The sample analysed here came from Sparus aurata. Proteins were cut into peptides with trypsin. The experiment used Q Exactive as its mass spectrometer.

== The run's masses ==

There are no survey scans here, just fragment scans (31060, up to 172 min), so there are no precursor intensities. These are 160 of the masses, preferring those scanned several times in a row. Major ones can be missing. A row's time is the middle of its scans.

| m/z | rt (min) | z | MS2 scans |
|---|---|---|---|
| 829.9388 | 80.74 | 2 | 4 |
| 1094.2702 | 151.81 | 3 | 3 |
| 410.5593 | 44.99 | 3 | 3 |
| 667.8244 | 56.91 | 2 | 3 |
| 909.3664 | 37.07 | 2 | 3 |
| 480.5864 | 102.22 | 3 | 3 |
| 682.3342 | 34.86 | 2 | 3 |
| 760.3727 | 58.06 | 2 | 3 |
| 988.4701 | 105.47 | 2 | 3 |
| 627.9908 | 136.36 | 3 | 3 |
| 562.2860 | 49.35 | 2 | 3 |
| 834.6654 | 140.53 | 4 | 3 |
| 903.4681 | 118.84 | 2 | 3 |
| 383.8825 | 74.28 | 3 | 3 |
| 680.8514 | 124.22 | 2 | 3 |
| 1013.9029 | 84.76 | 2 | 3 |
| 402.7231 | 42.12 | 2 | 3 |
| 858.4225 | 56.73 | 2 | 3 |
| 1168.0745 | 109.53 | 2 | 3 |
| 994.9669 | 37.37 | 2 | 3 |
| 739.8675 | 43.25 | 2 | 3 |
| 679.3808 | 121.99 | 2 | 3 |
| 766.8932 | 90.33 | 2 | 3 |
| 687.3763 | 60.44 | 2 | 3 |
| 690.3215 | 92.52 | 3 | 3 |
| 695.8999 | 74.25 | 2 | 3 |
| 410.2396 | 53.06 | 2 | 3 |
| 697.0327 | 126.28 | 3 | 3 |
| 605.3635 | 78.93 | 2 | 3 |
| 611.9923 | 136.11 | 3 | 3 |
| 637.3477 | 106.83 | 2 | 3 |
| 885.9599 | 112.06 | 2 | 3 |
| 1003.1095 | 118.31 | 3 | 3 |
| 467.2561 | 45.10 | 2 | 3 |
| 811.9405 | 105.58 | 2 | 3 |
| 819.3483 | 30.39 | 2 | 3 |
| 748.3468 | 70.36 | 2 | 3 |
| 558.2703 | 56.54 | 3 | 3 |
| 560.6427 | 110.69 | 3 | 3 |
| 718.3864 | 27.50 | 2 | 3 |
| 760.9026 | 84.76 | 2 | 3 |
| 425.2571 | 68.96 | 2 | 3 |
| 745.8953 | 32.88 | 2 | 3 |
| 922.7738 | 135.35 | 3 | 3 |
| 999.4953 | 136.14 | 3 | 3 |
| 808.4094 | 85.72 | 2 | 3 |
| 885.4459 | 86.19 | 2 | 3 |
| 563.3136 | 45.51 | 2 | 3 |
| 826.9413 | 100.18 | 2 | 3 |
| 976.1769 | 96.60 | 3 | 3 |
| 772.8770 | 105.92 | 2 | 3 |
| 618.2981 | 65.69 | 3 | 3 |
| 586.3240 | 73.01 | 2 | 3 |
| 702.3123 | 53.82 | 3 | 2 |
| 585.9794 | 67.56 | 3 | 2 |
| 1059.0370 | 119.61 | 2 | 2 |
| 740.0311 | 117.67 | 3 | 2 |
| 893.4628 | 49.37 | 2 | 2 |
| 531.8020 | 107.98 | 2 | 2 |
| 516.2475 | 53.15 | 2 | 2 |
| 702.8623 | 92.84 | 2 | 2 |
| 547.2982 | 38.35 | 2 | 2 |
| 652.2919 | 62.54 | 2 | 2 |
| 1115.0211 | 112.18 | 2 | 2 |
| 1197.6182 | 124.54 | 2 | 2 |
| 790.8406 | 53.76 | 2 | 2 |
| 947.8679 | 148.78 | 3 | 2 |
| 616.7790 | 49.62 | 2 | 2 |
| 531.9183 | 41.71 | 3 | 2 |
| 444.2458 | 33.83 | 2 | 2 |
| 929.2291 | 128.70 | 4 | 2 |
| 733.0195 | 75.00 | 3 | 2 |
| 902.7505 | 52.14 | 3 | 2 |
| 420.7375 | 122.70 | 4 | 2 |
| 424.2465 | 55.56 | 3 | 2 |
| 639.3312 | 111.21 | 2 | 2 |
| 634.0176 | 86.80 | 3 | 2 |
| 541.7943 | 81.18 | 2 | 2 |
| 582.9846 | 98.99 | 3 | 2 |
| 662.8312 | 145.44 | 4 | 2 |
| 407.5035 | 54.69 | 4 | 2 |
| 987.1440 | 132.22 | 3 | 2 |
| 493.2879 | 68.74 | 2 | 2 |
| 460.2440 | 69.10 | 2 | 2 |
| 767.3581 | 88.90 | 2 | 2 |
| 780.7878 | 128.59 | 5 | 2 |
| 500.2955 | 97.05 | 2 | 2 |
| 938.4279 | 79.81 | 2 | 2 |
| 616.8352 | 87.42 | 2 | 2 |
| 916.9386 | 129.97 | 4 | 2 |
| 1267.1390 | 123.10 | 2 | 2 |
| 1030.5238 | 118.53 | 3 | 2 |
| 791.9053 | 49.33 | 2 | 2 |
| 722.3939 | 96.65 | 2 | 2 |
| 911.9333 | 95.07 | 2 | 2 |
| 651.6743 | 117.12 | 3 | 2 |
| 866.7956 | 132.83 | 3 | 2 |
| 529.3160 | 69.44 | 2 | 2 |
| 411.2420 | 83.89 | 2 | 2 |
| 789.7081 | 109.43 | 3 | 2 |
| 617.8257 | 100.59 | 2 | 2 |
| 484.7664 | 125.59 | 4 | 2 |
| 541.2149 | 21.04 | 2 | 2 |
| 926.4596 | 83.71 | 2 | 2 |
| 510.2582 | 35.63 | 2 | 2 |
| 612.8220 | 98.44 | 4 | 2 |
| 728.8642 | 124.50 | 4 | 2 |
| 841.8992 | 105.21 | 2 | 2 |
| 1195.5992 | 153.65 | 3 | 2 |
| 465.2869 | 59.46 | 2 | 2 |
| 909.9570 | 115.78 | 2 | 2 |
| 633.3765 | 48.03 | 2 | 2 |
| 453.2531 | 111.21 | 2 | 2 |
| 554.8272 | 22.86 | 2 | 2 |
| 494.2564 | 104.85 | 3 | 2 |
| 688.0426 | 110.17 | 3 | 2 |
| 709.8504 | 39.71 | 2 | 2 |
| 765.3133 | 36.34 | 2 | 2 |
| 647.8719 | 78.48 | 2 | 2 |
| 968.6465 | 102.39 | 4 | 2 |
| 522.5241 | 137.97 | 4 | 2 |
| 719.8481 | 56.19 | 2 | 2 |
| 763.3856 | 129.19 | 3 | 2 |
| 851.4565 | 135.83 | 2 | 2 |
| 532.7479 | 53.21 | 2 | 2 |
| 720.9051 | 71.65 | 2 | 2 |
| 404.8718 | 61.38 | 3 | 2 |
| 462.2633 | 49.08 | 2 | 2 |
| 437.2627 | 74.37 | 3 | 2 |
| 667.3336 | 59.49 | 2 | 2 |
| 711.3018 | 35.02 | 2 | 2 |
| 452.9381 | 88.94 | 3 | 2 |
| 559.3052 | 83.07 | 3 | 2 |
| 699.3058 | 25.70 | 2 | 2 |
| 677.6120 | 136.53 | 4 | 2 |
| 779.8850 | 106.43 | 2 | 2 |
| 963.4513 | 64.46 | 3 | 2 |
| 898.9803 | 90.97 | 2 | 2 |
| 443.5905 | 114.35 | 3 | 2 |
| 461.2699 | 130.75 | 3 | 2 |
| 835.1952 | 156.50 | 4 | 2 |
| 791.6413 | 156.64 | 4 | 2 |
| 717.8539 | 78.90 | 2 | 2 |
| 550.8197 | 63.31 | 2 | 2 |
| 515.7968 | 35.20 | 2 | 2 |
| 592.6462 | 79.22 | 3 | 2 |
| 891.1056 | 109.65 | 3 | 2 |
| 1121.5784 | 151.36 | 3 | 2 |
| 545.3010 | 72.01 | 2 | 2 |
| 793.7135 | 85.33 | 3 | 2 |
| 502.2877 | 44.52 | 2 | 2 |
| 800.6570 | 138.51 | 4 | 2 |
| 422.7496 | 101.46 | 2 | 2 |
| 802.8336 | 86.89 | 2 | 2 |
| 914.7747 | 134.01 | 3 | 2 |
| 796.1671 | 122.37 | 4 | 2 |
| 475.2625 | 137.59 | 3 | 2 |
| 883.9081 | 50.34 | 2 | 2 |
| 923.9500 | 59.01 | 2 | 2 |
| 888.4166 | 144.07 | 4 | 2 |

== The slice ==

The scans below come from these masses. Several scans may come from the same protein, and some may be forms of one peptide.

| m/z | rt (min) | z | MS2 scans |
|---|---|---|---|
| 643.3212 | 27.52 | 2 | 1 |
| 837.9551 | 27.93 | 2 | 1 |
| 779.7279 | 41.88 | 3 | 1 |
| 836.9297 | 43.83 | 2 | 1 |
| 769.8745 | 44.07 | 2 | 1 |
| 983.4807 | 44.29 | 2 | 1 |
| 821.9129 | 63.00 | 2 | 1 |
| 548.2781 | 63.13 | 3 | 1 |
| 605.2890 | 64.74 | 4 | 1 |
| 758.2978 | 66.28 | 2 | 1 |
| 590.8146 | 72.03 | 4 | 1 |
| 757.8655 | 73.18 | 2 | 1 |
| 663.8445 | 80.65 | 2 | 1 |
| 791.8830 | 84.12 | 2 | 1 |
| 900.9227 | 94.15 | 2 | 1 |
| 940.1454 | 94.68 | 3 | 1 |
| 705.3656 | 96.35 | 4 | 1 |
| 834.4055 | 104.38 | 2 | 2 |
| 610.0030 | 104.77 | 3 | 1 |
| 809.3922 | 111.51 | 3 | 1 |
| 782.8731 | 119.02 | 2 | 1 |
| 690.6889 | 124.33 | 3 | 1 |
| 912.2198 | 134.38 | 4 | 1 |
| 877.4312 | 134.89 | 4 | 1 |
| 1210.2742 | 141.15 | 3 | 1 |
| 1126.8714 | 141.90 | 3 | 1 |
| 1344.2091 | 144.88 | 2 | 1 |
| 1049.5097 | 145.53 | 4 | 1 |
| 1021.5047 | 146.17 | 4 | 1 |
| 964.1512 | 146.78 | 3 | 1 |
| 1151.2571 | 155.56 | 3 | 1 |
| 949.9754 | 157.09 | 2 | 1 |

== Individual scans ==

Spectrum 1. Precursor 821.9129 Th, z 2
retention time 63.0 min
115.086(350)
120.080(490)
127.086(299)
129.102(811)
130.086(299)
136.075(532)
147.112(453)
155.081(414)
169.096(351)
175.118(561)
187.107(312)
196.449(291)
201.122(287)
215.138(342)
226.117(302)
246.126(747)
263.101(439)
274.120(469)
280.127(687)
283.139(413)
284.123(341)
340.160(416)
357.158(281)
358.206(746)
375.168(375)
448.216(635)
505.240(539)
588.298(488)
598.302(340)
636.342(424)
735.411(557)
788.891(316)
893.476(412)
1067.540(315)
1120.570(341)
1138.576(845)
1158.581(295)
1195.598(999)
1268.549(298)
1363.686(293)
Assignment: KGHVDVVSASSAGPANF
Probability correct: 0.90
Source protein: Calpastatin (cast, A0A671UB68)
Fragment annotation:
- immonium F, 120.080
- int(GP-CO), 127.086
- int(GP), 155.081
- b2-NH3, 169.096
- int(VS), 187.107
- int(AGP), 226.117
- y2-NH3, 263.101
- y2, 280.127
- int(PAN), 283.139
- int(GPAN), 340.160
- y4, 448.216
- y5, 505.240
- b13++, 598.302
- b6, 636.342
- b7, 735.411
- b9, 893.476
- b11, 1067.540
- b12-H2O, 1120.570
- b12, 1138.576
- b13, 1195.598
- b15, 1363.686

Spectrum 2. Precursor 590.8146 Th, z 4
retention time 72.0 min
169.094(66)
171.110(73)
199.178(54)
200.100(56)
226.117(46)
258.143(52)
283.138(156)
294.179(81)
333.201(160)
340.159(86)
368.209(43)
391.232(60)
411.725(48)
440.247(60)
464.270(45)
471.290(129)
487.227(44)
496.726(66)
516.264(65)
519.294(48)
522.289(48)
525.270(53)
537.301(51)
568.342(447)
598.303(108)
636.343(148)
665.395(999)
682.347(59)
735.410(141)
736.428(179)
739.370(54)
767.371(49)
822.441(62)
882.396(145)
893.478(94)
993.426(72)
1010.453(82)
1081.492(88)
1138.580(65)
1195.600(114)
Against scan 1, this peptide measures about 717.42 Da heavier. Recurring here: that scan's b6, b7, b9, b12, b13 and b13++.
Assignment: KGHVDVVSASSAGPANFAPPPVQK
Probability correct: 0.99
Source protein: Calpastatin (cast, A0A671UB68)
Fragment annotation:
- b2-NH3, 169.094
- int(AGP), 226.117
- y2-NH3, 258.143
- int(PAN), 283.138
- int(PPV), 294.179
- y6++, 333.201
- int(GPAN), 340.159
- b7++, 368.209
- int(PPPV), 391.232
- b8++, 411.725
- y4, 471.290
- b11-H2O++, 525.270
- y5, 568.342
- b13++, 598.303
- b6, 636.343
- y6, 665.395
- b15++, 682.347
- b7, 735.410
- y7, 736.428
- b16++, 739.370
- b8, 822.441
- b9, 893.478
- b12, 1138.580
- b13, 1195.600

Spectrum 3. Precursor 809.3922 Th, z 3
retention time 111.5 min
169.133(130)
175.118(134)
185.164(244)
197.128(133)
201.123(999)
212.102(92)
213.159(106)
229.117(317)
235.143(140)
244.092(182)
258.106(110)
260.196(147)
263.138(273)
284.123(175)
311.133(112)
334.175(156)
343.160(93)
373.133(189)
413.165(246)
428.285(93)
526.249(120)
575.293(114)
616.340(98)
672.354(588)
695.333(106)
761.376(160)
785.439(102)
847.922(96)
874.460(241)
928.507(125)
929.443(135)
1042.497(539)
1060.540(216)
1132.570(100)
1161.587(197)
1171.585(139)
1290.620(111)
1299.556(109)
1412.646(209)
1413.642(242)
Assignment: DLNPEYNERFEYALPADEIK
Probability correct: 0.90
Source protein: Extended synaptotagmin 1 (ESYT1, A0A671Y6R8)
Fragment annotation:
- a2, 201.123
- int(NP), 212.102
- b2, 229.117
- int(NE), 244.092
- y2, 260.196
- int(PAD), 284.123
- b3, 343.160
- int(PADE), 413.165
- int(PADEI), 526.249
- y6, 672.354
- y17+++, 695.333
- y7, 785.439
- y14++, 847.922
- y15++, 929.443
- y17++, 1042.497

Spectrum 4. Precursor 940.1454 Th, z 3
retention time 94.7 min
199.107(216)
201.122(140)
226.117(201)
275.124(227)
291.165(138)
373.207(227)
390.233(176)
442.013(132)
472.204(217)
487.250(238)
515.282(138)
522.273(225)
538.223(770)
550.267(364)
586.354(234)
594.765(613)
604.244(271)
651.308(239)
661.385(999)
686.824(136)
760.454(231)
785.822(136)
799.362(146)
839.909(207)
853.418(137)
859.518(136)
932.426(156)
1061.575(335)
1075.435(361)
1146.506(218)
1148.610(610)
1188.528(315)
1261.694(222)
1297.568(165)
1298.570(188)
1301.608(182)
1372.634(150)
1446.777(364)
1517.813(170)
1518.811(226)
Assignment: HHAEEPSATDLLAGQLSSDVVPTSTKK
Probability correct: 0.90
Source protein: Calpastatin (cast, A0A671UB68)
Fragment annotation:
- int(PT), 199.107
- int(LS), 201.122
- b2, 275.124
- int(PSATD), 472.204
- int(PTSTK), 515.282
- b10++, 538.223
- b11++, 594.765
- b5, 604.244
- b12++, 651.308
- y6, 661.385
- b13++, 686.824
- y7, 760.454
- y8, 859.518
- y10, 1061.575
- b10, 1075.435
- y11, 1148.610
- b11, 1188.528
- y12, 1261.694
- b12, 1301.608
- b13, 1372.634
- y14, 1446.777
- y15, 1517.813
- y15 M+1, 1518.811

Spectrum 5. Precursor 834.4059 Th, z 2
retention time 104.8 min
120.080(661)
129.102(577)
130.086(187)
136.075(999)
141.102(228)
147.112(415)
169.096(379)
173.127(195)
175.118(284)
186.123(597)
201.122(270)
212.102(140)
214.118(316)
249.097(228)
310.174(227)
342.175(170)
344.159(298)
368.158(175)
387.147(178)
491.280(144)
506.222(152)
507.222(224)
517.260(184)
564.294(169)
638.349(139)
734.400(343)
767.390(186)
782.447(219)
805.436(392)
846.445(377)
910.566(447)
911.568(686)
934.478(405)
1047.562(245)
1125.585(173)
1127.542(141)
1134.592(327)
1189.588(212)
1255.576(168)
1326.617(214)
Assignment: VGDDFSLEAGLSASTAK
Probability correct: 0.99
Source protein: Calpastatin (cast, A0A671UB68)
Fragment annotation:
- immonium F, 120.080
- a2, 129.102
- y1-NH3, 130.086
- y1, 147.112
- y2-NH3, 201.122
- b4, 387.147
- y6, 564.294
- y8, 734.400
- y9, 805.436
- y10, 934.478
- y11, 1047.562
- y12, 1134.592

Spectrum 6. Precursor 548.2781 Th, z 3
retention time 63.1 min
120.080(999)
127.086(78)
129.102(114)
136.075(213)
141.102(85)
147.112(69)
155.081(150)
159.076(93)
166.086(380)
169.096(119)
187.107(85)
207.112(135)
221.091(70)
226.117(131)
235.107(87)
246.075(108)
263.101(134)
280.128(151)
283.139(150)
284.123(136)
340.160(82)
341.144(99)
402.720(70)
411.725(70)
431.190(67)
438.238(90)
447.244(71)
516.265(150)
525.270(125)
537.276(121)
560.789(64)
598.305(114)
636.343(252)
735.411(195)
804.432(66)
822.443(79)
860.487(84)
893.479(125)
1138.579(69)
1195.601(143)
Same neutral mass as scan 1, in a different charge state and at about the same time. Shared peaks include that scan's b6, b7, b9, b12, b13, b13++ and y2.
Assignment: KGHVDVVSASSAGPANF
Probability correct: 0.99
Source protein: Calpastatin (cast, A0A671UB68)
Fragment annotation:
- immonium F, 120.080
- int(GP-CO), 127.086
- int(GP), 155.081
- int(SA), 159.076
- y1, 166.086
- b2-NH3, 169.096
- int(VS), 187.107
- int(AGP), 226.117
- y2-NH3, 263.101
- y2, 280.128
- int(PAN), 283.139
- int(GPAN), 340.160
- b8-H2O++, 402.720
- b8++, 411.725
- y4-NH3, 431.190
- b9-H2O++, 438.238
- b9++, 447.244
- b11-H2O++, 525.270
- b5, 537.276
- b12-H2O++, 560.789
- b13++, 598.305
- b6, 636.343
- b7, 735.411
- b8-H2O, 804.432
- b8, 822.443
- b9, 893.479
- b12, 1138.579
- b13, 1195.601

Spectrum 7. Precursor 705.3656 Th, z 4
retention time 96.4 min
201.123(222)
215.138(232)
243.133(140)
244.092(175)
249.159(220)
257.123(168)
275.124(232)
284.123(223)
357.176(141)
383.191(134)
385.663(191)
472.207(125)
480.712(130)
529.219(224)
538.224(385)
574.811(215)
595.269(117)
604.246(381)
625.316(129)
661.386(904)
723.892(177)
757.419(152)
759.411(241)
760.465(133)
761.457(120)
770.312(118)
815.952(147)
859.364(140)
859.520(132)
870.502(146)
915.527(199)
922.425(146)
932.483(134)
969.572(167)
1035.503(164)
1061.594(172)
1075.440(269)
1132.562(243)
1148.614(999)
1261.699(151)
The same neutral mass as scan 4, at another charge, but 2 min later. The peaks in common include scan 4's b2, b5, b10, b10++, y6, y8, y11 and y12.
Assignment: HHAEEPSATDLLAGQLSSDVVPTSTKK
Probability correct: 0.90
Source protein: Calpastatin (cast, A0A671UB68)
Fragment annotation:
- int(LS), 201.123
- int(AGQ), 257.123
- b2, 275.124
- int(PSAT), 357.176
- b7-H2O++, 385.663
- b9++, 480.712
- b10-H2O++, 529.219
- b10++, 538.224
- y11++, 574.811
- b5, 604.246
- y6, 661.386
- y14++, 723.892
- y15++, 759.411
- b7-H2O, 770.312
- y16++, 815.952
- b8, 859.364
- y8, 859.520
- b10, 1075.440
- y11, 1148.614
- y12, 1261.699

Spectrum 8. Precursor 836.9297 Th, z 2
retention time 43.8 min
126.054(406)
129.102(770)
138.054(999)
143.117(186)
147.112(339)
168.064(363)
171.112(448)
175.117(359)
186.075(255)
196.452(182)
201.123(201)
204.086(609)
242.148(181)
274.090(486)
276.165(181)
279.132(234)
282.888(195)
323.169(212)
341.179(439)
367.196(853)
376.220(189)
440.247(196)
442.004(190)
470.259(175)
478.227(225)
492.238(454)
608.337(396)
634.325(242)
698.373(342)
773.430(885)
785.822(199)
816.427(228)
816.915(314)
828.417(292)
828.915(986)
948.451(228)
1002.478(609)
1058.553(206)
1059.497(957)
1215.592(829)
Assignment: AVTSVGVGPANEVSGSNK
Probability correct: 0.90
Source protein: a variant or close relative of NACHT domain-containing protein (A0A671WF72)
Fragment annotation:
- y1-H2O, 129.102
- a2, 143.117
- y1, 147.112
- b2, 171.112
- b4-H2O, 341.179
- b5-H2O, 440.247
- y5, 492.238
- parent-NH3++, 828.417
- y10, 1002.478
- y11, 1059.497
- y13, 1215.592

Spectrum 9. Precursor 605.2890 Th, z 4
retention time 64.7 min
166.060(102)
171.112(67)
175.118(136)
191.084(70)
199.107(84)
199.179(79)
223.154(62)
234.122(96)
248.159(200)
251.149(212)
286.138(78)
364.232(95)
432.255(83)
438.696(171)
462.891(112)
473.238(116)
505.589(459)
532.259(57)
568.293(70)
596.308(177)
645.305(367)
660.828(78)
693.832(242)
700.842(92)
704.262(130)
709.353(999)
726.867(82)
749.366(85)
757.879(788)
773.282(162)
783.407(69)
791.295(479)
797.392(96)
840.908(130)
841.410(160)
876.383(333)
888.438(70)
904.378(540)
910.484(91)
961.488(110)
Assignment: MGERDDSLPPEFRPTEEERK
Probability correct: 0.90
Source protein: Calpastatin (cast, A0A671UB68)
Fragment annotation:
- int(PT-CO), 171.112
- int(PT), 199.107
- y3, 432.255
- y11+++, 473.238
- y12+++, 505.589
- y9++, 596.308
- y10++, 660.828
- y11-NH3++, 700.842
- b6, 704.262
- y11++, 709.353
- y12-NH3++, 749.366
- y12++, 757.879
- b7-H2O, 773.282
- b7, 791.295
- a8, 876.383
- y7, 888.438
- b8, 904.378

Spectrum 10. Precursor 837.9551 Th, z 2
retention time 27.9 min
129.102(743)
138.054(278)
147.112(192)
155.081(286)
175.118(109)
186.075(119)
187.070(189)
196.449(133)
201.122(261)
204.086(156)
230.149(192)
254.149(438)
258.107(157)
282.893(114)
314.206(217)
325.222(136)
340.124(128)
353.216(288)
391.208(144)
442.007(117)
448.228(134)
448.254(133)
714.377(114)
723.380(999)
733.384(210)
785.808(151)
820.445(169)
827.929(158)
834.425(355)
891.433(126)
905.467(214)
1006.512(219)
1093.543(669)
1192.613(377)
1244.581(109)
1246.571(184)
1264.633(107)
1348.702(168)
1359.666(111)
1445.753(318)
Assignment: TKPGVVSTATGGATGSGVK
Probability correct: 0.99
Source protein: Calpastatin (cast, A0A671UB68)
Fragment annotation:
- y1-H2O, 129.102
- y1, 147.112
- int(PG), 155.081
- b2, 230.149
- int(PGV), 254.149
- int(PGVV), 353.216
- y17-H2O++, 714.377
- y17++, 723.380
- y9, 733.384
- y10, 834.425
- y11, 905.467
- y12, 1006.512
- y13, 1093.543
- y14, 1192.613
- y16, 1348.702
- y17, 1445.753

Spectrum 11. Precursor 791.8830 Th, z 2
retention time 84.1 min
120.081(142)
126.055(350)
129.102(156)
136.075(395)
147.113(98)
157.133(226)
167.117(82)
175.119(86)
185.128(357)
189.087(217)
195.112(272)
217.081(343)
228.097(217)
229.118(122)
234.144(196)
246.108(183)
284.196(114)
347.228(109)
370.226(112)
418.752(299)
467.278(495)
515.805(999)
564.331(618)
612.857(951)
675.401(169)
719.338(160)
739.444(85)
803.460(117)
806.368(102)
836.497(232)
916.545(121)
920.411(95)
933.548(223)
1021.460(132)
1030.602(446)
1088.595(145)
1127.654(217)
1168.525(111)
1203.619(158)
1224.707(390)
Assignment: SEYDGDLQSQLLSK
Probability correct: 0.99
Source protein: E3 ubiquitin-protein ligase MYCBP2 (MYCBP2, A0A671UVU0)
Fragment annotation:
- y1-H2O, 129.102
- immonium Y, 136.075
- y1, 147.113
- a2, 189.087
- b2, 217.081
- y2, 234.144
- y3, 347.228
- y6, 675.401
- y7, 803.460
- y8, 916.545
- y10, 1088.595
- y11, 1203.619
Probable second peptide in the scan: SSAIPPPPPPPSALVR (2+, m/z 791.95): y1 175.119, b3 246.108, y7 739.444, y8 836.497, y9 933.548, y10 1030.602, y11 1127.654, y12 1224.707

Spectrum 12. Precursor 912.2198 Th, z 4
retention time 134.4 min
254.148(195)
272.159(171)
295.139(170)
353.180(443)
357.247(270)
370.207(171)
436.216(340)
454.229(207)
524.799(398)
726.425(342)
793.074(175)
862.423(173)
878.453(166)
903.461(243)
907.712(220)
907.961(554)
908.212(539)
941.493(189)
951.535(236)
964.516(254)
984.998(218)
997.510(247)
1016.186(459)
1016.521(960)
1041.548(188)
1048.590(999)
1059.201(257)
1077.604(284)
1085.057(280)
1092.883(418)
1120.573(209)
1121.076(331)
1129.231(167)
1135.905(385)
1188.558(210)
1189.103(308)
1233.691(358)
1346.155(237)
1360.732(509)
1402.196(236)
Assignment: QIQTEGSGLGNLAHATVSGFPADNLRPEEVAEIPK
Probability correct: 0.90
Source protein: Extended synaptotagmin 1 (ESYT1, A0A671Y6R8)
Fragment annotation:
- b3-NH3, 353.180
- y3, 357.247
- b3, 370.207
- b4-NH3, 454.229
- y22+++, 793.074
- parent-H2O++++, 907.712
- parent-NH3++++, 907.961
- parent-NH3++++ M+1, 908.212
- y17++, 941.493
- b20++, 984.998
- y30+++, 1016.186
- y30+++ M+1, 1016.521
- y31+++, 1059.201
- y20++, 1085.057
- y32+++, 1092.883
- y21++, 1120.573
- y21++ M+1, 1121.076
- y22++, 1189.103
Probable second peptide in the scan: VATIPSASSAFTPAAPSQPPQPPFPLR (3+, m/z 911.49): b3 272.159, y6 726.425, y8 951.535, y9 1048.590, y12 1360.732

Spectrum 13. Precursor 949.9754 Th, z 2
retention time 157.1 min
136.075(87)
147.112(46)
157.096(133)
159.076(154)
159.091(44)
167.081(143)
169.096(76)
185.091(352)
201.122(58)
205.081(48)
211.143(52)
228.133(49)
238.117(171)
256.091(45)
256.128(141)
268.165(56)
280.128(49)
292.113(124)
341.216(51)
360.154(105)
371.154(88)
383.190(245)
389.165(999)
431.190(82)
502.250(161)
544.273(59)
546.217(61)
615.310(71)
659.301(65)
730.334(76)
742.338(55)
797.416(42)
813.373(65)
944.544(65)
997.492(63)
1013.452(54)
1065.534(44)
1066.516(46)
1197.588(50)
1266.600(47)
Assignment: EAPAVDPFDALASILPSAD
Probability correct: 0.90
Source protein: Calpastatin (cast, A0A671UB68)
Fragment annotation:
- y2, 205.081
- int(PSA-H2O), 238.117
- int(PSA), 256.128
- int(PAV), 268.165
- b3-H2O, 280.128
- y3, 292.113
- int(DPF), 360.154
- y4-H2O, 371.154
- int(PAVD), 383.190
- y4, 389.165
- int(PFDA), 431.190
- y5, 502.250
- int(PFDAL), 544.273
- int(PFDALA), 615.310
- b10, 1013.452
- b13-H2O, 1266.600

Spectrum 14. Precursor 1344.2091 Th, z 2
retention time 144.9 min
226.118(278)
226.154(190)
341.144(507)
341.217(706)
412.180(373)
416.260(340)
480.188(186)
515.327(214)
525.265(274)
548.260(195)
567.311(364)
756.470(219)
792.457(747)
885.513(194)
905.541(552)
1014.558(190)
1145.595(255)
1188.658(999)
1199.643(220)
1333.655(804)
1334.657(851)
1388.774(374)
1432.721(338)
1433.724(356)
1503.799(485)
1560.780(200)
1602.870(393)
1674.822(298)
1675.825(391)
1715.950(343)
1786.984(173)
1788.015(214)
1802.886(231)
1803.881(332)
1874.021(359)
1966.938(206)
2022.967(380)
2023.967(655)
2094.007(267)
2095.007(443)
Assignment: SAMPQDALSALVDSLPADIPKPEPPK
Probability correct: 0.90
Source protein: Calpastatin (cast, A0A671UB68)
Fragment annotation:
- y2-H2O, 226.154
- int(PQD), 341.144
- y3, 341.217
- int(PQDA), 412.180
- int(PQDAL), 525.265
- y5, 567.311
- y7, 792.457
- y8, 905.541
- y11, 1188.658
- y23++, 1199.643
- y13, 1388.774
- y14, 1503.799
- y15, 1602.870
- y16, 1715.950
- y17, 1786.984
- y18, 1874.021
Probable second peptide in the scan: YGMQLAGYQNQVGMMEEQLVQLR (2+, m/z 1343.65): y3 416.260, b4 480.188, y4 515.327, y6 756.470, y7 885.513, y8 1014.558, y9 1145.595, y11 1333.655, y12 1432.721, y13 1560.780, y14 1674.822, y15 1802.886, y17 2022.967, y18 2094.007

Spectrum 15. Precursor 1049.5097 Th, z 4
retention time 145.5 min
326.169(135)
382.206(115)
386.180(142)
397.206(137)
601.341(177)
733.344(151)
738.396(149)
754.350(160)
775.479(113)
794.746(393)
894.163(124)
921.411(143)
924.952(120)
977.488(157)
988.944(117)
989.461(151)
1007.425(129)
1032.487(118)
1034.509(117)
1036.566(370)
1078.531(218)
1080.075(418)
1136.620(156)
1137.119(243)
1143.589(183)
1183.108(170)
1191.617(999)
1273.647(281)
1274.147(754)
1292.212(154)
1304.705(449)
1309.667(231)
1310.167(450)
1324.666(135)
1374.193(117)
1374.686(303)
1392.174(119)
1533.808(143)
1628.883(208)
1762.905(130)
Assignment: TDLGNMPLDALSALGDSLAADTPRPELPEVKPEDM[Oxidation]VSEGK
Probability correct: 0.60
Not ruled out: MNMDRMGPGPNGPMVNIPPSLMNNPNIPNEIIHGLQAGR selected as M+1 (confidence 0.15)
Source protein: Calpastatin (cast, A0A671UB68), if the peptide is right
Fragment annotation (top candidate):
- y9, 1007.425
- y26++, 1392.174

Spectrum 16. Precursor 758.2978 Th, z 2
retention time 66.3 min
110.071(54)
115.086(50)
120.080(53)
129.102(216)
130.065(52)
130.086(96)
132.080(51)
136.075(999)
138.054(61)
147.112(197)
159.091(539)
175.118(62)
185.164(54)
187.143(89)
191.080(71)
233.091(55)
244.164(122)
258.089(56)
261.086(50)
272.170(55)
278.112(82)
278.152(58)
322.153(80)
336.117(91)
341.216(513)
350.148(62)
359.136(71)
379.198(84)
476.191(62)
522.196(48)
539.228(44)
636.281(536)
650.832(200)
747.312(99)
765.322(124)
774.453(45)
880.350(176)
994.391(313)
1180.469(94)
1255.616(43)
Assignment: GDYWNDEPC[Carbamidomethyl]TMK
Probability correct: 0.99
Source protein: a variant or close relative of Galactose-specific lectin nattectin-like (LOC115585363, A0A671YZV5)
Fragment annotation:
- y1-H2O, 129.102
- y1-NH3, 130.086
- immonium Y, 136.075
- y1, 147.112
- immonium W, 159.091
- int(PC[Carbamidomethyl]), 258.089
- y2, 278.152
- int(YW-CO), 322.153
- b3, 336.117
- int(YW), 350.148
- int(PC[Carbamidomethyl]T), 359.136
- y3, 379.198
- b4, 522.196
- y4, 539.228
- y5, 636.281
- y6-H2O, 747.312
- y6, 765.322
- y7, 880.350
- y8, 994.391
- y9, 1180.469

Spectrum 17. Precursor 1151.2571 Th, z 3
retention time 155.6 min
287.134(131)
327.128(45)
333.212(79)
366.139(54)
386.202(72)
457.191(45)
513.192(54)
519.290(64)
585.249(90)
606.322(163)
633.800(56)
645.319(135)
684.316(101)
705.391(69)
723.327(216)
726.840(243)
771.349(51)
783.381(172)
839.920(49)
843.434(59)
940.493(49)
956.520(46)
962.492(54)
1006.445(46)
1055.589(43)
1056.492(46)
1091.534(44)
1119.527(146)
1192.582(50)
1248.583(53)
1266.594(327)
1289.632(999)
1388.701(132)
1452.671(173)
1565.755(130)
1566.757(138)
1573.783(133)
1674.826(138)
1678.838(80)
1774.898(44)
Assignment: GPGGDEPLPEGLFWLLVTGQVPTEEQVSWVSK
Probability correct: 0.98
Source protein: Citrate synthase (CS, A0A0B4KJH3)
Fragment annotation:
- int(TGQ), 287.134
- int(PGGD), 327.128
- y3, 333.212
- b5-H2O, 366.139
- int(VTGQ), 386.202
- int(PTEE), 457.191
- b6, 513.192
- y4, 519.290
- int(PTEEQ), 585.249
- y5, 606.322
- y11++, 645.319
- int(PTEEQV), 684.316
- y6, 705.391
- b8, 723.327
- y8, 962.492
- b11, 1006.445
- y9, 1091.534
- b12, 1119.527
- y10, 1192.582
- b13-H2O, 1248.583
- b13, 1266.594
- y11, 1289.632
- y12, 1388.701
- b14, 1452.671
- b15, 1565.755
- b15 M+1, 1566.757
- y14, 1573.783
- y15, 1674.826
- b16, 1678.838

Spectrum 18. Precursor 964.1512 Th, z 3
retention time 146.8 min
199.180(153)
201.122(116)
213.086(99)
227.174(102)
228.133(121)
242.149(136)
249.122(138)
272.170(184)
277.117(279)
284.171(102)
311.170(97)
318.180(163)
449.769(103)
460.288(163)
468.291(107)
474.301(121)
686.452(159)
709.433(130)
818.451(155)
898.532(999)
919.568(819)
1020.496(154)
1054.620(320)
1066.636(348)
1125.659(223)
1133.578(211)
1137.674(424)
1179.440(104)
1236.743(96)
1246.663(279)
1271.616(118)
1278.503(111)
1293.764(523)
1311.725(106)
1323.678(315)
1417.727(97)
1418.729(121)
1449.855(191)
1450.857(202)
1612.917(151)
Assignment: AVFESADDDGGDVYGVGVAFPLLQALHK
Probability correct: 0.90
Source protein: Cytosolic 5'-nucleotidase 1B-like (LOC115586106, A0A671YJJ7)
Fragment annotation:
- int(LL-CO), 199.180
- int(LL), 227.174
- int(GVA), 228.133
- int(LQ), 242.149
- int(FE-CO), 249.122
- int(FE), 277.117
- y2, 284.171
- b3, 318.180
- y8++, 460.288
- y4, 468.291
- y6, 709.433
- y8, 919.568
- y9, 1066.636
- y10, 1137.674
- b12, 1179.440
- y11, 1236.743
- b13, 1278.503
- y12, 1293.764
- y14, 1449.855
- y14 M+1, 1450.857
- y15, 1612.917

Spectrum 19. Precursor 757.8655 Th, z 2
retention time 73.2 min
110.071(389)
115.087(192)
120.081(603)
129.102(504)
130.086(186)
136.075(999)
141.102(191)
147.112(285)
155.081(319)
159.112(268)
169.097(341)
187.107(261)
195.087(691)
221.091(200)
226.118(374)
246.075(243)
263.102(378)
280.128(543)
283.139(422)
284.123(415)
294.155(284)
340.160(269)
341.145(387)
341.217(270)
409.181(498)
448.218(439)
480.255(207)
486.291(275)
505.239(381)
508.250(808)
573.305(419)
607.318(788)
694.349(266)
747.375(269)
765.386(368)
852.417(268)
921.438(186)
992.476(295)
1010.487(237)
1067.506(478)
Against scan 1, the neutral mass is about 128.09 Da lighter. Shared peaks include scan 1's y2, y4 and y5. Shifted by that mass: that scan's b6 to 508.250 (b5 here), b7 to 607.318 (b6 here), b9 to 765.386 (b8 here), b12 to 1010.487 (b11 here), b13 to 1067.506 (b12 here).
Assignment: GHVDVVSASSAGPANF
Probability correct: 0.99
Source protein: Calpastatin (cast, A0A671UB68)
Fragment annotation:
- immonium H, 110.071
- immonium F, 120.081
- int(PA-CO), 141.102
- int(GP), 155.081
- int(VS-CO), 159.112
- int(PA), 169.097
- int(VS), 187.107
- b2, 195.087
- int(AGP), 226.118
- y2-NH3, 263.102
- y2, 280.128
- int(PAN), 283.139
- b3, 294.155
- int(GPAN), 340.160
- b4, 409.181
- y4, 448.218
- a5, 480.255
- y5, 505.239
- b5, 508.250
- b6, 607.318
- b7, 694.349
- b8-H2O, 747.375
- b8, 765.386
- b9, 852.417
- b10-H2O, 921.438
- b11-H2O, 992.476
- b11, 1010.487
- b12, 1067.506

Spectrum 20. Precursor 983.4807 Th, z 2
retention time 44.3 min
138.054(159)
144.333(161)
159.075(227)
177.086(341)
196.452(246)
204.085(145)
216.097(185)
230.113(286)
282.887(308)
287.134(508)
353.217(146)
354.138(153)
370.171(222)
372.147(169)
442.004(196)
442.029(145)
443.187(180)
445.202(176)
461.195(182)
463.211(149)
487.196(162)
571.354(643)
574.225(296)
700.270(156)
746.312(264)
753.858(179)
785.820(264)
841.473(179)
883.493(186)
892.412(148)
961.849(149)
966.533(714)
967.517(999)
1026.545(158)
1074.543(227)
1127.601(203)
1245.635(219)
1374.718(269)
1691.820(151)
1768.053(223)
Assignment: ASSGSAMATKPGVVSTATGGATG
Probability correct: 0.90
Source protein: Calpastatin (cast, A0A671UB68)
Fragment annotation:
- b2, 159.075
- y2, 177.086
- int(GSA), 216.097
- y3-H2O, 230.113
- y4-H2O, 287.134
- int(PGVV), 353.217
- b5-H2O, 372.147
- b6-H2O, 443.187
- y6-H2O, 445.202
- b6, 461.195
- y6, 463.211
- b7-H2O, 574.225
- b9-H2O, 746.312
- b10, 892.412
- y13, 1074.543
- y16, 1374.718

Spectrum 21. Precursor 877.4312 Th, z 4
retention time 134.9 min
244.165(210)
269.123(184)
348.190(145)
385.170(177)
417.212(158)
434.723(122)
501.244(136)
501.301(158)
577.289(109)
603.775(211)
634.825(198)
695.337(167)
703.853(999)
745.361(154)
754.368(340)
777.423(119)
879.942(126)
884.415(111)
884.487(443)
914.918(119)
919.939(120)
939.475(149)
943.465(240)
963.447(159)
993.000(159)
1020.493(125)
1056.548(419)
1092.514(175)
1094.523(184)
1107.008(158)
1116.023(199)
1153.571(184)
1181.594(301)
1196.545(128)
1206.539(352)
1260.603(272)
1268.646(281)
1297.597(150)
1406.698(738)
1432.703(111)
Assignment: DVPKPLSTDEALDSLSAGFMSSTTPAAGMQPEKK
Probability correct: 0.60
Source protein: Calpastatin (cast, A0A671UB68), if the peptide is right
Fragment annotation:
- y4, 501.301
- b11++, 577.289
- y17++, 884.415
- y18++, 919.939
- y19++, 963.447
- y10, 1056.548
- b22-H2O++, 1116.023
- b11, 1153.571
- y14, 1432.703

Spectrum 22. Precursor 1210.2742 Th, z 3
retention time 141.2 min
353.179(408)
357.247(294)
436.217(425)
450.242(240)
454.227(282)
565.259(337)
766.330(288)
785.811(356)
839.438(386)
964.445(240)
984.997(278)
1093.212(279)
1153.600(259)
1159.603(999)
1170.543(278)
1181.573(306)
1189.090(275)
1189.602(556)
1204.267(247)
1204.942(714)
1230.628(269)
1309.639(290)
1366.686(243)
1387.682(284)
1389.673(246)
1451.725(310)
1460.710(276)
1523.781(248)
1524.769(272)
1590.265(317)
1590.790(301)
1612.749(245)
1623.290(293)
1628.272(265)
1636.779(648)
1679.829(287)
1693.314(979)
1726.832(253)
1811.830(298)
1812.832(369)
Assignment: [Gln->pyro-Glu]-QIQTEGSGLGNLAHATVSGFPADNLRPEEVAEIPK
Probability correct: 0.90
Source protein: Extended synaptotagmin 1 (ESYT1, A0A671Y6R8)
Fragment annotation:
- b3, 353.179
- y3, 357.247
- b4-H2O, 436.217
- b4, 454.227
- b5-H2O, 565.259
- b8-H2O, 766.330
- y15++, 839.438
- y18++, 984.997
- b12, 1181.573
- y22++, 1189.090
- y22++ M+1, 1189.602
- parent-H2O+++, 1204.267
- b26++, 1309.639
- y26++, 1366.686
- b14, 1389.673
- y28++, 1451.725
- b15, 1460.710
- y30++, 1523.781
- b32-NH3++, 1628.272
- b32++, 1636.779
- b33++, 1693.314

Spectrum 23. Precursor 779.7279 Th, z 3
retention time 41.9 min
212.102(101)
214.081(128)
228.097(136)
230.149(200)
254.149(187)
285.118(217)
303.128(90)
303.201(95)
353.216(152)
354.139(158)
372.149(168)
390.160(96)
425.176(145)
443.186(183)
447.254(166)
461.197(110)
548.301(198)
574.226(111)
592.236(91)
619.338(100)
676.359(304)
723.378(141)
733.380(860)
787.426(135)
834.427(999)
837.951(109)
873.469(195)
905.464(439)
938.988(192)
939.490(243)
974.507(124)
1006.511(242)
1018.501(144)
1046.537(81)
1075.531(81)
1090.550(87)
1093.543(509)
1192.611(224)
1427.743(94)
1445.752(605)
Relative to scan 20, the neutral mass is about 371.22 Da heavier. The peaks in common include scan 20's b6. Moved by the same mass: that scan's y2 to 548.301 (y6 here), y6 to 834.427 (y10 here), y13 to 1445.752 (y17 here).
Assignment: ASSGSAMATKPGVVSTATGGATGSGVK
Probability correct: 0.99
Source protein: Calpastatin (cast, A0A671UB68)
Fragment annotation:
- b3-H2O, 228.097
- int(TK), 230.149
- int(PGV), 254.149
- b4-H2O, 285.118
- b4, 303.128
- y3, 303.201
- int(PGVV), 353.216
- b5-H2O, 372.149
- b5, 390.160
- b6-H2O, 443.186
- y5, 447.254
- b6, 461.197
- y6, 548.301
- b7-H2O, 574.226
- b7, 592.236
- y7, 619.338
- y8, 676.359
- y17++, 723.378
- y9, 733.380
- y18++, 787.426
- y10, 834.427
- y19++, 837.951
- y20++, 873.469
- y11, 905.464
- y21++, 938.988
- y21++ M+1, 939.490
- y22++, 974.507
- y12, 1006.511
- y24++, 1046.537
- y13-H2O, 1075.531
- y13, 1093.543
- y14, 1192.611
- y17-H2O, 1427.743
- y17, 1445.752

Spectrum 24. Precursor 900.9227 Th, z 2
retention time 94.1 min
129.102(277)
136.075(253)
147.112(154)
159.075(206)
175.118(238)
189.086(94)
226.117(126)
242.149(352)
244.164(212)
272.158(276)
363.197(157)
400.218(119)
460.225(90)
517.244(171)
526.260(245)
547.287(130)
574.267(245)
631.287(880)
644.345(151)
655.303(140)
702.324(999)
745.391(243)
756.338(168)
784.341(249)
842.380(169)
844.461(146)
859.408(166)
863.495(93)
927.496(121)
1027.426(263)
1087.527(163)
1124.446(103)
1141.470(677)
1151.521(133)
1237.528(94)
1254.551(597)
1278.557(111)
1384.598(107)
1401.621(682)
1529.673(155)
Assignment: SAIQFLNNEEEYTSR
Probability correct: 0.99
Source protein: Extended synaptotagmin 1 (ESYT1, A0A671Y6R8)
Fragment annotation:
- immonium Y, 136.075
- b2, 159.075
- y1, 175.118
- int(TS), 189.086
- int(IQ), 242.149
- a3, 244.164
- b3, 272.158
- y3, 363.197
- b4, 400.218
- y4, 526.260
- b5, 547.287
- y5, 655.303
- y12-H2O++, 756.338
- y6, 784.341
- y8, 1027.426
- y9-NH3, 1124.446
- y9, 1141.470
- y10-NH3, 1237.528
- y10, 1254.551
- y11-NH3, 1384.598
- y11, 1401.621
- y12, 1529.673

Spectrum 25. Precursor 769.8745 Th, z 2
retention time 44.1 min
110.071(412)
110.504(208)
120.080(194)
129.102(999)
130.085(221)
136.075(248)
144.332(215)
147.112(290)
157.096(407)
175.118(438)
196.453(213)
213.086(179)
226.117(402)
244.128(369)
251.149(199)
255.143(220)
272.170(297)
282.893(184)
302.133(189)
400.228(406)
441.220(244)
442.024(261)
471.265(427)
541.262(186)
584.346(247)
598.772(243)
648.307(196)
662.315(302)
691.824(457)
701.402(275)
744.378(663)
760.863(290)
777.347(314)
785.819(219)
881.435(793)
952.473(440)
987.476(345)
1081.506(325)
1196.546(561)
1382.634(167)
Assignment: GVSVDEAHC[Carbamidomethyl]LAGAPR
Probability correct: 0.99
Source protein: Cytosolic 5'-nucleotidase 1B-like (LOC115586106, A0A671YJJ7)
Fragment annotation:
- immonium H, 110.071
- a2, 129.102
- b2, 157.096
- y1, 175.118
- b3-H2O, 226.117
- b3, 244.128
- y2-NH3, 255.143
- y2, 272.170
- int(SVD), 302.133
- y4, 400.228
- y8++, 441.220
- y5, 471.265
- y10++, 541.262
- y6, 584.346
- b12++, 598.772
- y12++, 648.307
- y13++, 691.824
- y7, 744.378
- parent-H2O++, 760.863
- b8-H2O, 777.347
- y8, 881.435
- y9, 952.473
- y10, 1081.506
- y13, 1382.634

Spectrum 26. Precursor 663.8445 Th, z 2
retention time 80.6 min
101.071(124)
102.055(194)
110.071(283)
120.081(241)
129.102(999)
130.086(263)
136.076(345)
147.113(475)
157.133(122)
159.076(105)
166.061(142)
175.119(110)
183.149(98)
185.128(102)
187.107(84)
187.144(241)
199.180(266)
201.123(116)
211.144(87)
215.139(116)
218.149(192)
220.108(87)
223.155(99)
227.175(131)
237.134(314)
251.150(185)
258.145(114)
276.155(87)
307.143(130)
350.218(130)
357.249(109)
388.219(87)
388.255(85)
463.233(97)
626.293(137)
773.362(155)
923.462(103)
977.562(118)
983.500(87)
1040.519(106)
Assignment: KFQC[Carbamidomethyl]VFEGIAK
Probability correct: 0.90
Source protein: NACHT domain-containing protein (A0A671WF72)
Fragment annotation:
- immonium Q, 101.071
- immonium E, 102.055
- immonium F, 120.081
- y1-H2O, 129.102
- y1-NH3, 130.086
- y1, 147.113
- y2-NH3, 201.123
- y2, 218.149
- y4, 388.255
- y8, 923.462
Probable second peptide in the scan: ASEGPLFYGVC[Carbamidomethyl]K (2+, m/z 664.32): b2 159.076, y2 307.143, y4 463.233, y5 626.293, y6 773.362, y8 983.500, y9 1040.519

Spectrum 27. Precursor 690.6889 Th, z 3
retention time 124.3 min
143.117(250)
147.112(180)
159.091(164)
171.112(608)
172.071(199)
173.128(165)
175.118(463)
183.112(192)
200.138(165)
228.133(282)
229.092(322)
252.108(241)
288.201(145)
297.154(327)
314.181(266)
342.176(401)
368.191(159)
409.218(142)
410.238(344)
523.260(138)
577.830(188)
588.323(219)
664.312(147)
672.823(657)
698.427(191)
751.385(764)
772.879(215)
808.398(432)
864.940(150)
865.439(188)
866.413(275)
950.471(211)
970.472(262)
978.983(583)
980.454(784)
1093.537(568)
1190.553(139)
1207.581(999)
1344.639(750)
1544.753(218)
Assignment: LGGNLASIHNINDYNWIR
Probability correct: 0.99
Source protein: Galactose-specific lectin nattectin-like (LOC115585363, A0A671YZV5)
Fragment annotation:
- a2, 143.117
- immonium W, 159.091
- b2, 171.112
- int(GN), 172.071
- y1, 175.118
- a3, 200.138
- b3, 228.133
- int(GGN), 229.092
- int(HN), 252.108
- y2, 288.201
- a4, 314.181
- b4, 342.176
- int(ASIH), 409.218
- y4, 588.323
- y10-NH3++, 664.312
- y10++, 672.823
- y5, 751.385
- y12++, 772.879
- y13++, 808.398
- y14++, 864.940
- y14++ M+1, 865.439
- y6, 866.413
- y16++, 950.471
- y17-NH3++, 970.472
- y17++, 978.983
- y7, 980.454
- y8, 1093.537
- y9-NH3, 1190.553
- y9, 1207.581
- y10, 1344.639
- y12, 1544.753

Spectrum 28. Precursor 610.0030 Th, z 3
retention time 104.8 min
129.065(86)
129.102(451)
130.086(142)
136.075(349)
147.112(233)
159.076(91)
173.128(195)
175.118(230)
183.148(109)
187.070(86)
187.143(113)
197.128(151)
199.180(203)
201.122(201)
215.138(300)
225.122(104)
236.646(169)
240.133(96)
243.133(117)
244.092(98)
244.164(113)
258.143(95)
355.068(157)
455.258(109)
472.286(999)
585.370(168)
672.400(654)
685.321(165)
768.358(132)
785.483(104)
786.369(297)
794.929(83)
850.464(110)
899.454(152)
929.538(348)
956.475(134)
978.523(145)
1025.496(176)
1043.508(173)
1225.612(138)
Assignment: DADRVQTLGSLSIPLSR
Probability correct: 0.99
Source protein: Extended synaptotagmin 1 (ESYT1, A0A671Y6R8)
Fragment annotation:
- a2, 159.076
- int(SL-CO), 173.128
- y1, 175.118
- b2, 187.070
- int(TL-CO), 187.143
- int(TL-H2O), 197.128
- int(SL), 201.122
- int(TL), 215.138
- y4++, 236.646
- int(LGS-H2O), 240.133
- int(LGS), 258.143
- y4-NH3, 455.258
- y4, 472.286
- y5, 585.370
- y6, 672.400
- b6, 685.321
- b7-H2O, 768.358
- y7, 785.483
- b7, 786.369
- b8, 899.454
- y9, 929.538
- b9, 956.475
- b10-H2O, 1025.496
- b10, 1043.508
- b12-H2O, 1225.612

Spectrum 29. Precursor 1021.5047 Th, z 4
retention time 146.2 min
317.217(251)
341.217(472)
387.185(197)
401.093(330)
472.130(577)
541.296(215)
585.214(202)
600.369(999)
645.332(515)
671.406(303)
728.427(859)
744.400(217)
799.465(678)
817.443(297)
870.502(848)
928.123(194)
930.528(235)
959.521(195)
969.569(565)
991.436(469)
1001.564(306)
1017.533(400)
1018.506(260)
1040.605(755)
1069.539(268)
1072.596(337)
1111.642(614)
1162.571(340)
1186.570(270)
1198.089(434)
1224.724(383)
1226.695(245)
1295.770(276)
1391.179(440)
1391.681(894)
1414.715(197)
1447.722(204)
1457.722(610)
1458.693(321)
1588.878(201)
Assignment: TDDSLSLDALSALGDTLAADTPRPELPEVKPEDMVSEGK
Probability correct: 0.60
Source protein: Calpastatin (cast, A0A671UB68), if the peptide is right
Fragment annotation:
- y9, 991.436
- y19++, 1069.539
- y21++, 1162.571
- y22++, 1198.089
- y26++, 1391.179
- y26++ M+1, 1391.681
- y27++, 1447.722

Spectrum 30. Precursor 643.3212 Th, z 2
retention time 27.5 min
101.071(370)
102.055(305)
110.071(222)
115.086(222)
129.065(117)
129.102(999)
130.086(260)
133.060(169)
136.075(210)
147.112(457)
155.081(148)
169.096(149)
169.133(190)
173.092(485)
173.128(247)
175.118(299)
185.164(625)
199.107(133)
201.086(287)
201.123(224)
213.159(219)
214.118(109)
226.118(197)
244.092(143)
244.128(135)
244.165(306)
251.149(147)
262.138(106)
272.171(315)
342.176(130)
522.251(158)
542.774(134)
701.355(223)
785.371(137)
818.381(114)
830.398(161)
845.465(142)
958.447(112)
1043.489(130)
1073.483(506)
Assignment: IVDQENSEVPR
Probability correct: 0.99
Source protein: a variant or close relative of NACHT domain-containing protein (A0A671WF72)
Fragment annotation:
- immonium Q, 101.071
- immonium E, 102.055
- y1, 175.118
- a2, 185.164
- b2, 213.159
- y2, 272.171
- y6-H2O++, 342.176
- y6, 701.355
- y7, 830.398
- y8, 958.447
- y9, 1073.483

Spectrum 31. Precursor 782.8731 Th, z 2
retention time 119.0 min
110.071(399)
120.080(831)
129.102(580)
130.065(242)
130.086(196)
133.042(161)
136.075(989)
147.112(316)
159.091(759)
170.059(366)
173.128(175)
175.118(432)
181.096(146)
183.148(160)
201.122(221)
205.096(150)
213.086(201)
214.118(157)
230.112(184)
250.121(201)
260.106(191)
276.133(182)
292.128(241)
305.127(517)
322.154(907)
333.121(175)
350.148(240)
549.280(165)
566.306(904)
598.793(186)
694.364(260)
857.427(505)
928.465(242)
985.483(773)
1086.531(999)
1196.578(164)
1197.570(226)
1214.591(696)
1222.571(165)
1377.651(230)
Assignment: unknown

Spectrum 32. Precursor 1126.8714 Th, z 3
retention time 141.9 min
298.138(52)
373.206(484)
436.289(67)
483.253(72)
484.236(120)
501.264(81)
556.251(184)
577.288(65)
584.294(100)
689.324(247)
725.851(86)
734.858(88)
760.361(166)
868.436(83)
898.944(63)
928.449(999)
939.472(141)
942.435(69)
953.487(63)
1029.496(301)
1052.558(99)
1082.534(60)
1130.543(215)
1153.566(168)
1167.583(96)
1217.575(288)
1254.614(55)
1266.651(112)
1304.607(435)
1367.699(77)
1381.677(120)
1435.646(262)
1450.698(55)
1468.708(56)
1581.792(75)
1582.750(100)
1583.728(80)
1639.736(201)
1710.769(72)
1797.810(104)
Assignment: DVPKPLSTDEALDSLSAGFMSSTTPAAGMQPEK
Probability correct: 0.99
Source protein: Calpastatin (cast, A0A671UB68)
Fragment annotation:
- y3, 373.206
- int(PKPL), 436.289
- y4-H2O, 483.253
- y4-NH3, 484.236
- y4, 501.264
- int(PAAGMQ), 556.251
- b11++, 577.288
- y6, 689.324
- b14-H2O++, 725.851
- b14++, 734.858
- y7, 760.361
- b18++, 898.944
- y9, 928.449
- b9, 953.487
- y10, 1029.496
- b10, 1082.534
- y11, 1130.543
- b11, 1153.566
- y12, 1217.575
- b12, 1266.651
- y13, 1304.607
- b13, 1381.677
- y14, 1435.646
- b14-H2O, 1450.698
- b14, 1468.708
- b15, 1581.792
- y31++, 1582.750
- y16, 1639.736
- y17, 1710.769
- y18, 1797.810

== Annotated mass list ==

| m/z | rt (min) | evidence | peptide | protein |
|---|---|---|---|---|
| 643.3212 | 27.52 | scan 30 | IVDQENSEVPR | a variant or close relative of NACHT domain-containing protein (A0A671WF72) |
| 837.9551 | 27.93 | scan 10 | TKPGVVSTATGGATGSGVK | cast |
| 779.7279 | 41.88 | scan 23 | ASSGSAMATKPGVVSTATGGATGSGVK | cast |
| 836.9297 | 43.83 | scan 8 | AVTSVGVGPANEVSGSNK | a variant or close relative of NACHT domain-containing protein (A0A671WF72) |
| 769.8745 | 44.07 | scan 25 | GVSVDEAHC[Carbamidomethyl]LAGAPR | Cytosolic 5'-nucleotidase 1B-like (A0A671YJJ7) |
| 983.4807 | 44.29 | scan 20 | ASSGSAMATKPGVVSTATGGATG | cast |
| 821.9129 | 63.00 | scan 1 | KGHVDVVSASSAGPANF | cast |
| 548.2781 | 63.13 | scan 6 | KGHVDVVSASSAGPANF | cast |
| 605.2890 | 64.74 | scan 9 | MGERDDSLPPEFRPTEEERK | cast |
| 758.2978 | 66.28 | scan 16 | GDYWNDEPC[Carbamidomethyl]TMK | a variant or close relative of Galactose-specific lectin nattectin-like (A0A671YZV5) |
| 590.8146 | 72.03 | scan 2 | KGHVDVVSASSAGPANFAPPPVQK | cast |
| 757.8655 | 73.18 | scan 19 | GHVDVVSASSAGPANF | cast |
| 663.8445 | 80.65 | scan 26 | KFQC[Carbamidomethyl]VFEGIAK | NACHT domain-containing protein (A0A671WF72) |
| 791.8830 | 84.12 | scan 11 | SEYDGDLQSQLLSK | MYCBP2 |
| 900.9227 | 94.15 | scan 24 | SAIQFLNNEEEYTSR | ESYT1 |
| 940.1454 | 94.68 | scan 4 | HHAEEPSATDLLAGQLSSDVVPTSTKK | cast |
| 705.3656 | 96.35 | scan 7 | HHAEEPSATDLLAGQLSSDVVPTSTKK | cast |
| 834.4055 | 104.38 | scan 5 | VGDDFSLEAGLSASTAK | cast |
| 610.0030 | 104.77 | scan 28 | DADRVQTLGSLSIPLSR | ESYT1 |
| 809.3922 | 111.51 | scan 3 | DLNPEYNERFEYALPADEIK | ESYT1 |
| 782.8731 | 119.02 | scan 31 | unknown | - |
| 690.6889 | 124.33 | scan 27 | LGGNLASIHNINDYNWIR | Galactose-specific lectin nattectin-like (A0A671YZV5) |
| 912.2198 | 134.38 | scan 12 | QIQTEGSGLGNLAHATVSGFPADNLRPEEVAEIPK | ESYT1 |
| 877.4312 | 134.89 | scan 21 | DVPKPLSTDEALDSLSAGFMSSTTPAAGMQPEKK (uncertain) | cast, if the peptide is right |
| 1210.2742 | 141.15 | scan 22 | [Gln->pyro-Glu]-QIQTEGSGLGNLAHATVSGFPADNLRPEEVAEIPK | ESYT1 |
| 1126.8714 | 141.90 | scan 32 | DVPKPLSTDEALDSLSAGFMSSTTPAAGMQPEK | cast |
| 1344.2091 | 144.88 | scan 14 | SAMPQDALSALVDSLPADIPKPEPPK | cast |
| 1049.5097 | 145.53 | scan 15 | TDLGNMPLDALSALGDSLAADTPRPELPEVKPEDM[Oxidation]VSEGK (uncertain) | cast, if the peptide is right |
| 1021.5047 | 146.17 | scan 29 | TDDSLSLDALSALGDTLAADTPRPELPEVKPEDMVSEGK (uncertain) | cast, if the peptide is right |
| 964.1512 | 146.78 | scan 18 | AVFESADDDGGDVYGVGVAFPLLQALHK | Cytosolic 5'-nucleotidase 1B-like (A0A671YJJ7) |
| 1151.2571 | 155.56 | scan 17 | GPGGDEPLPEGLFWLLVTGQVPTEEQVSWVSK | Citrate synthase (A0A0B4KJH3) |
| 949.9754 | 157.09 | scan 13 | EAPAVDPFDALASILPSAD | cast |

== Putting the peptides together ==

- Scans 1, 2, 4, 5, 6, 7, 9, 10, 13, 14, 19, 20, 23 and 32: 12 peptides of Calpastatin (cast, A0A671UB68). These scans cover residues 67-93, 197-215, 268-324, 360-385, 478-494, 896-915 and 1015-1041 of its 1045 residues. Scans 15, 21 and 29 may belong here too.
- Scans 3, 12, 22, 24 and 28: 4 peptides of Extended synaptotagmin 1 (ESYT1, A0A671Y6R8). These scans cover residues 98-112, 542-558, 1366-1400 and 1769-1788 of its 1841 residues.
- Scans 8, 26 and 30: 3 peptides of NACHT domain-containing protein (A0A671WF72) or of its close relatives.
- Scans 16 and 27: 2 peptides of Galactose-specific lectin nattectin-like (LOC115585363, A0A671YZV5) or of its close relatives.
- Scans 18 and 25: 2 peptides of Cytosolic 5'-nucleotidase 1B-like (LOC115586106, A0A671YJJ7). These scans cover residues 27-54 and 225-239 of its 261 residues.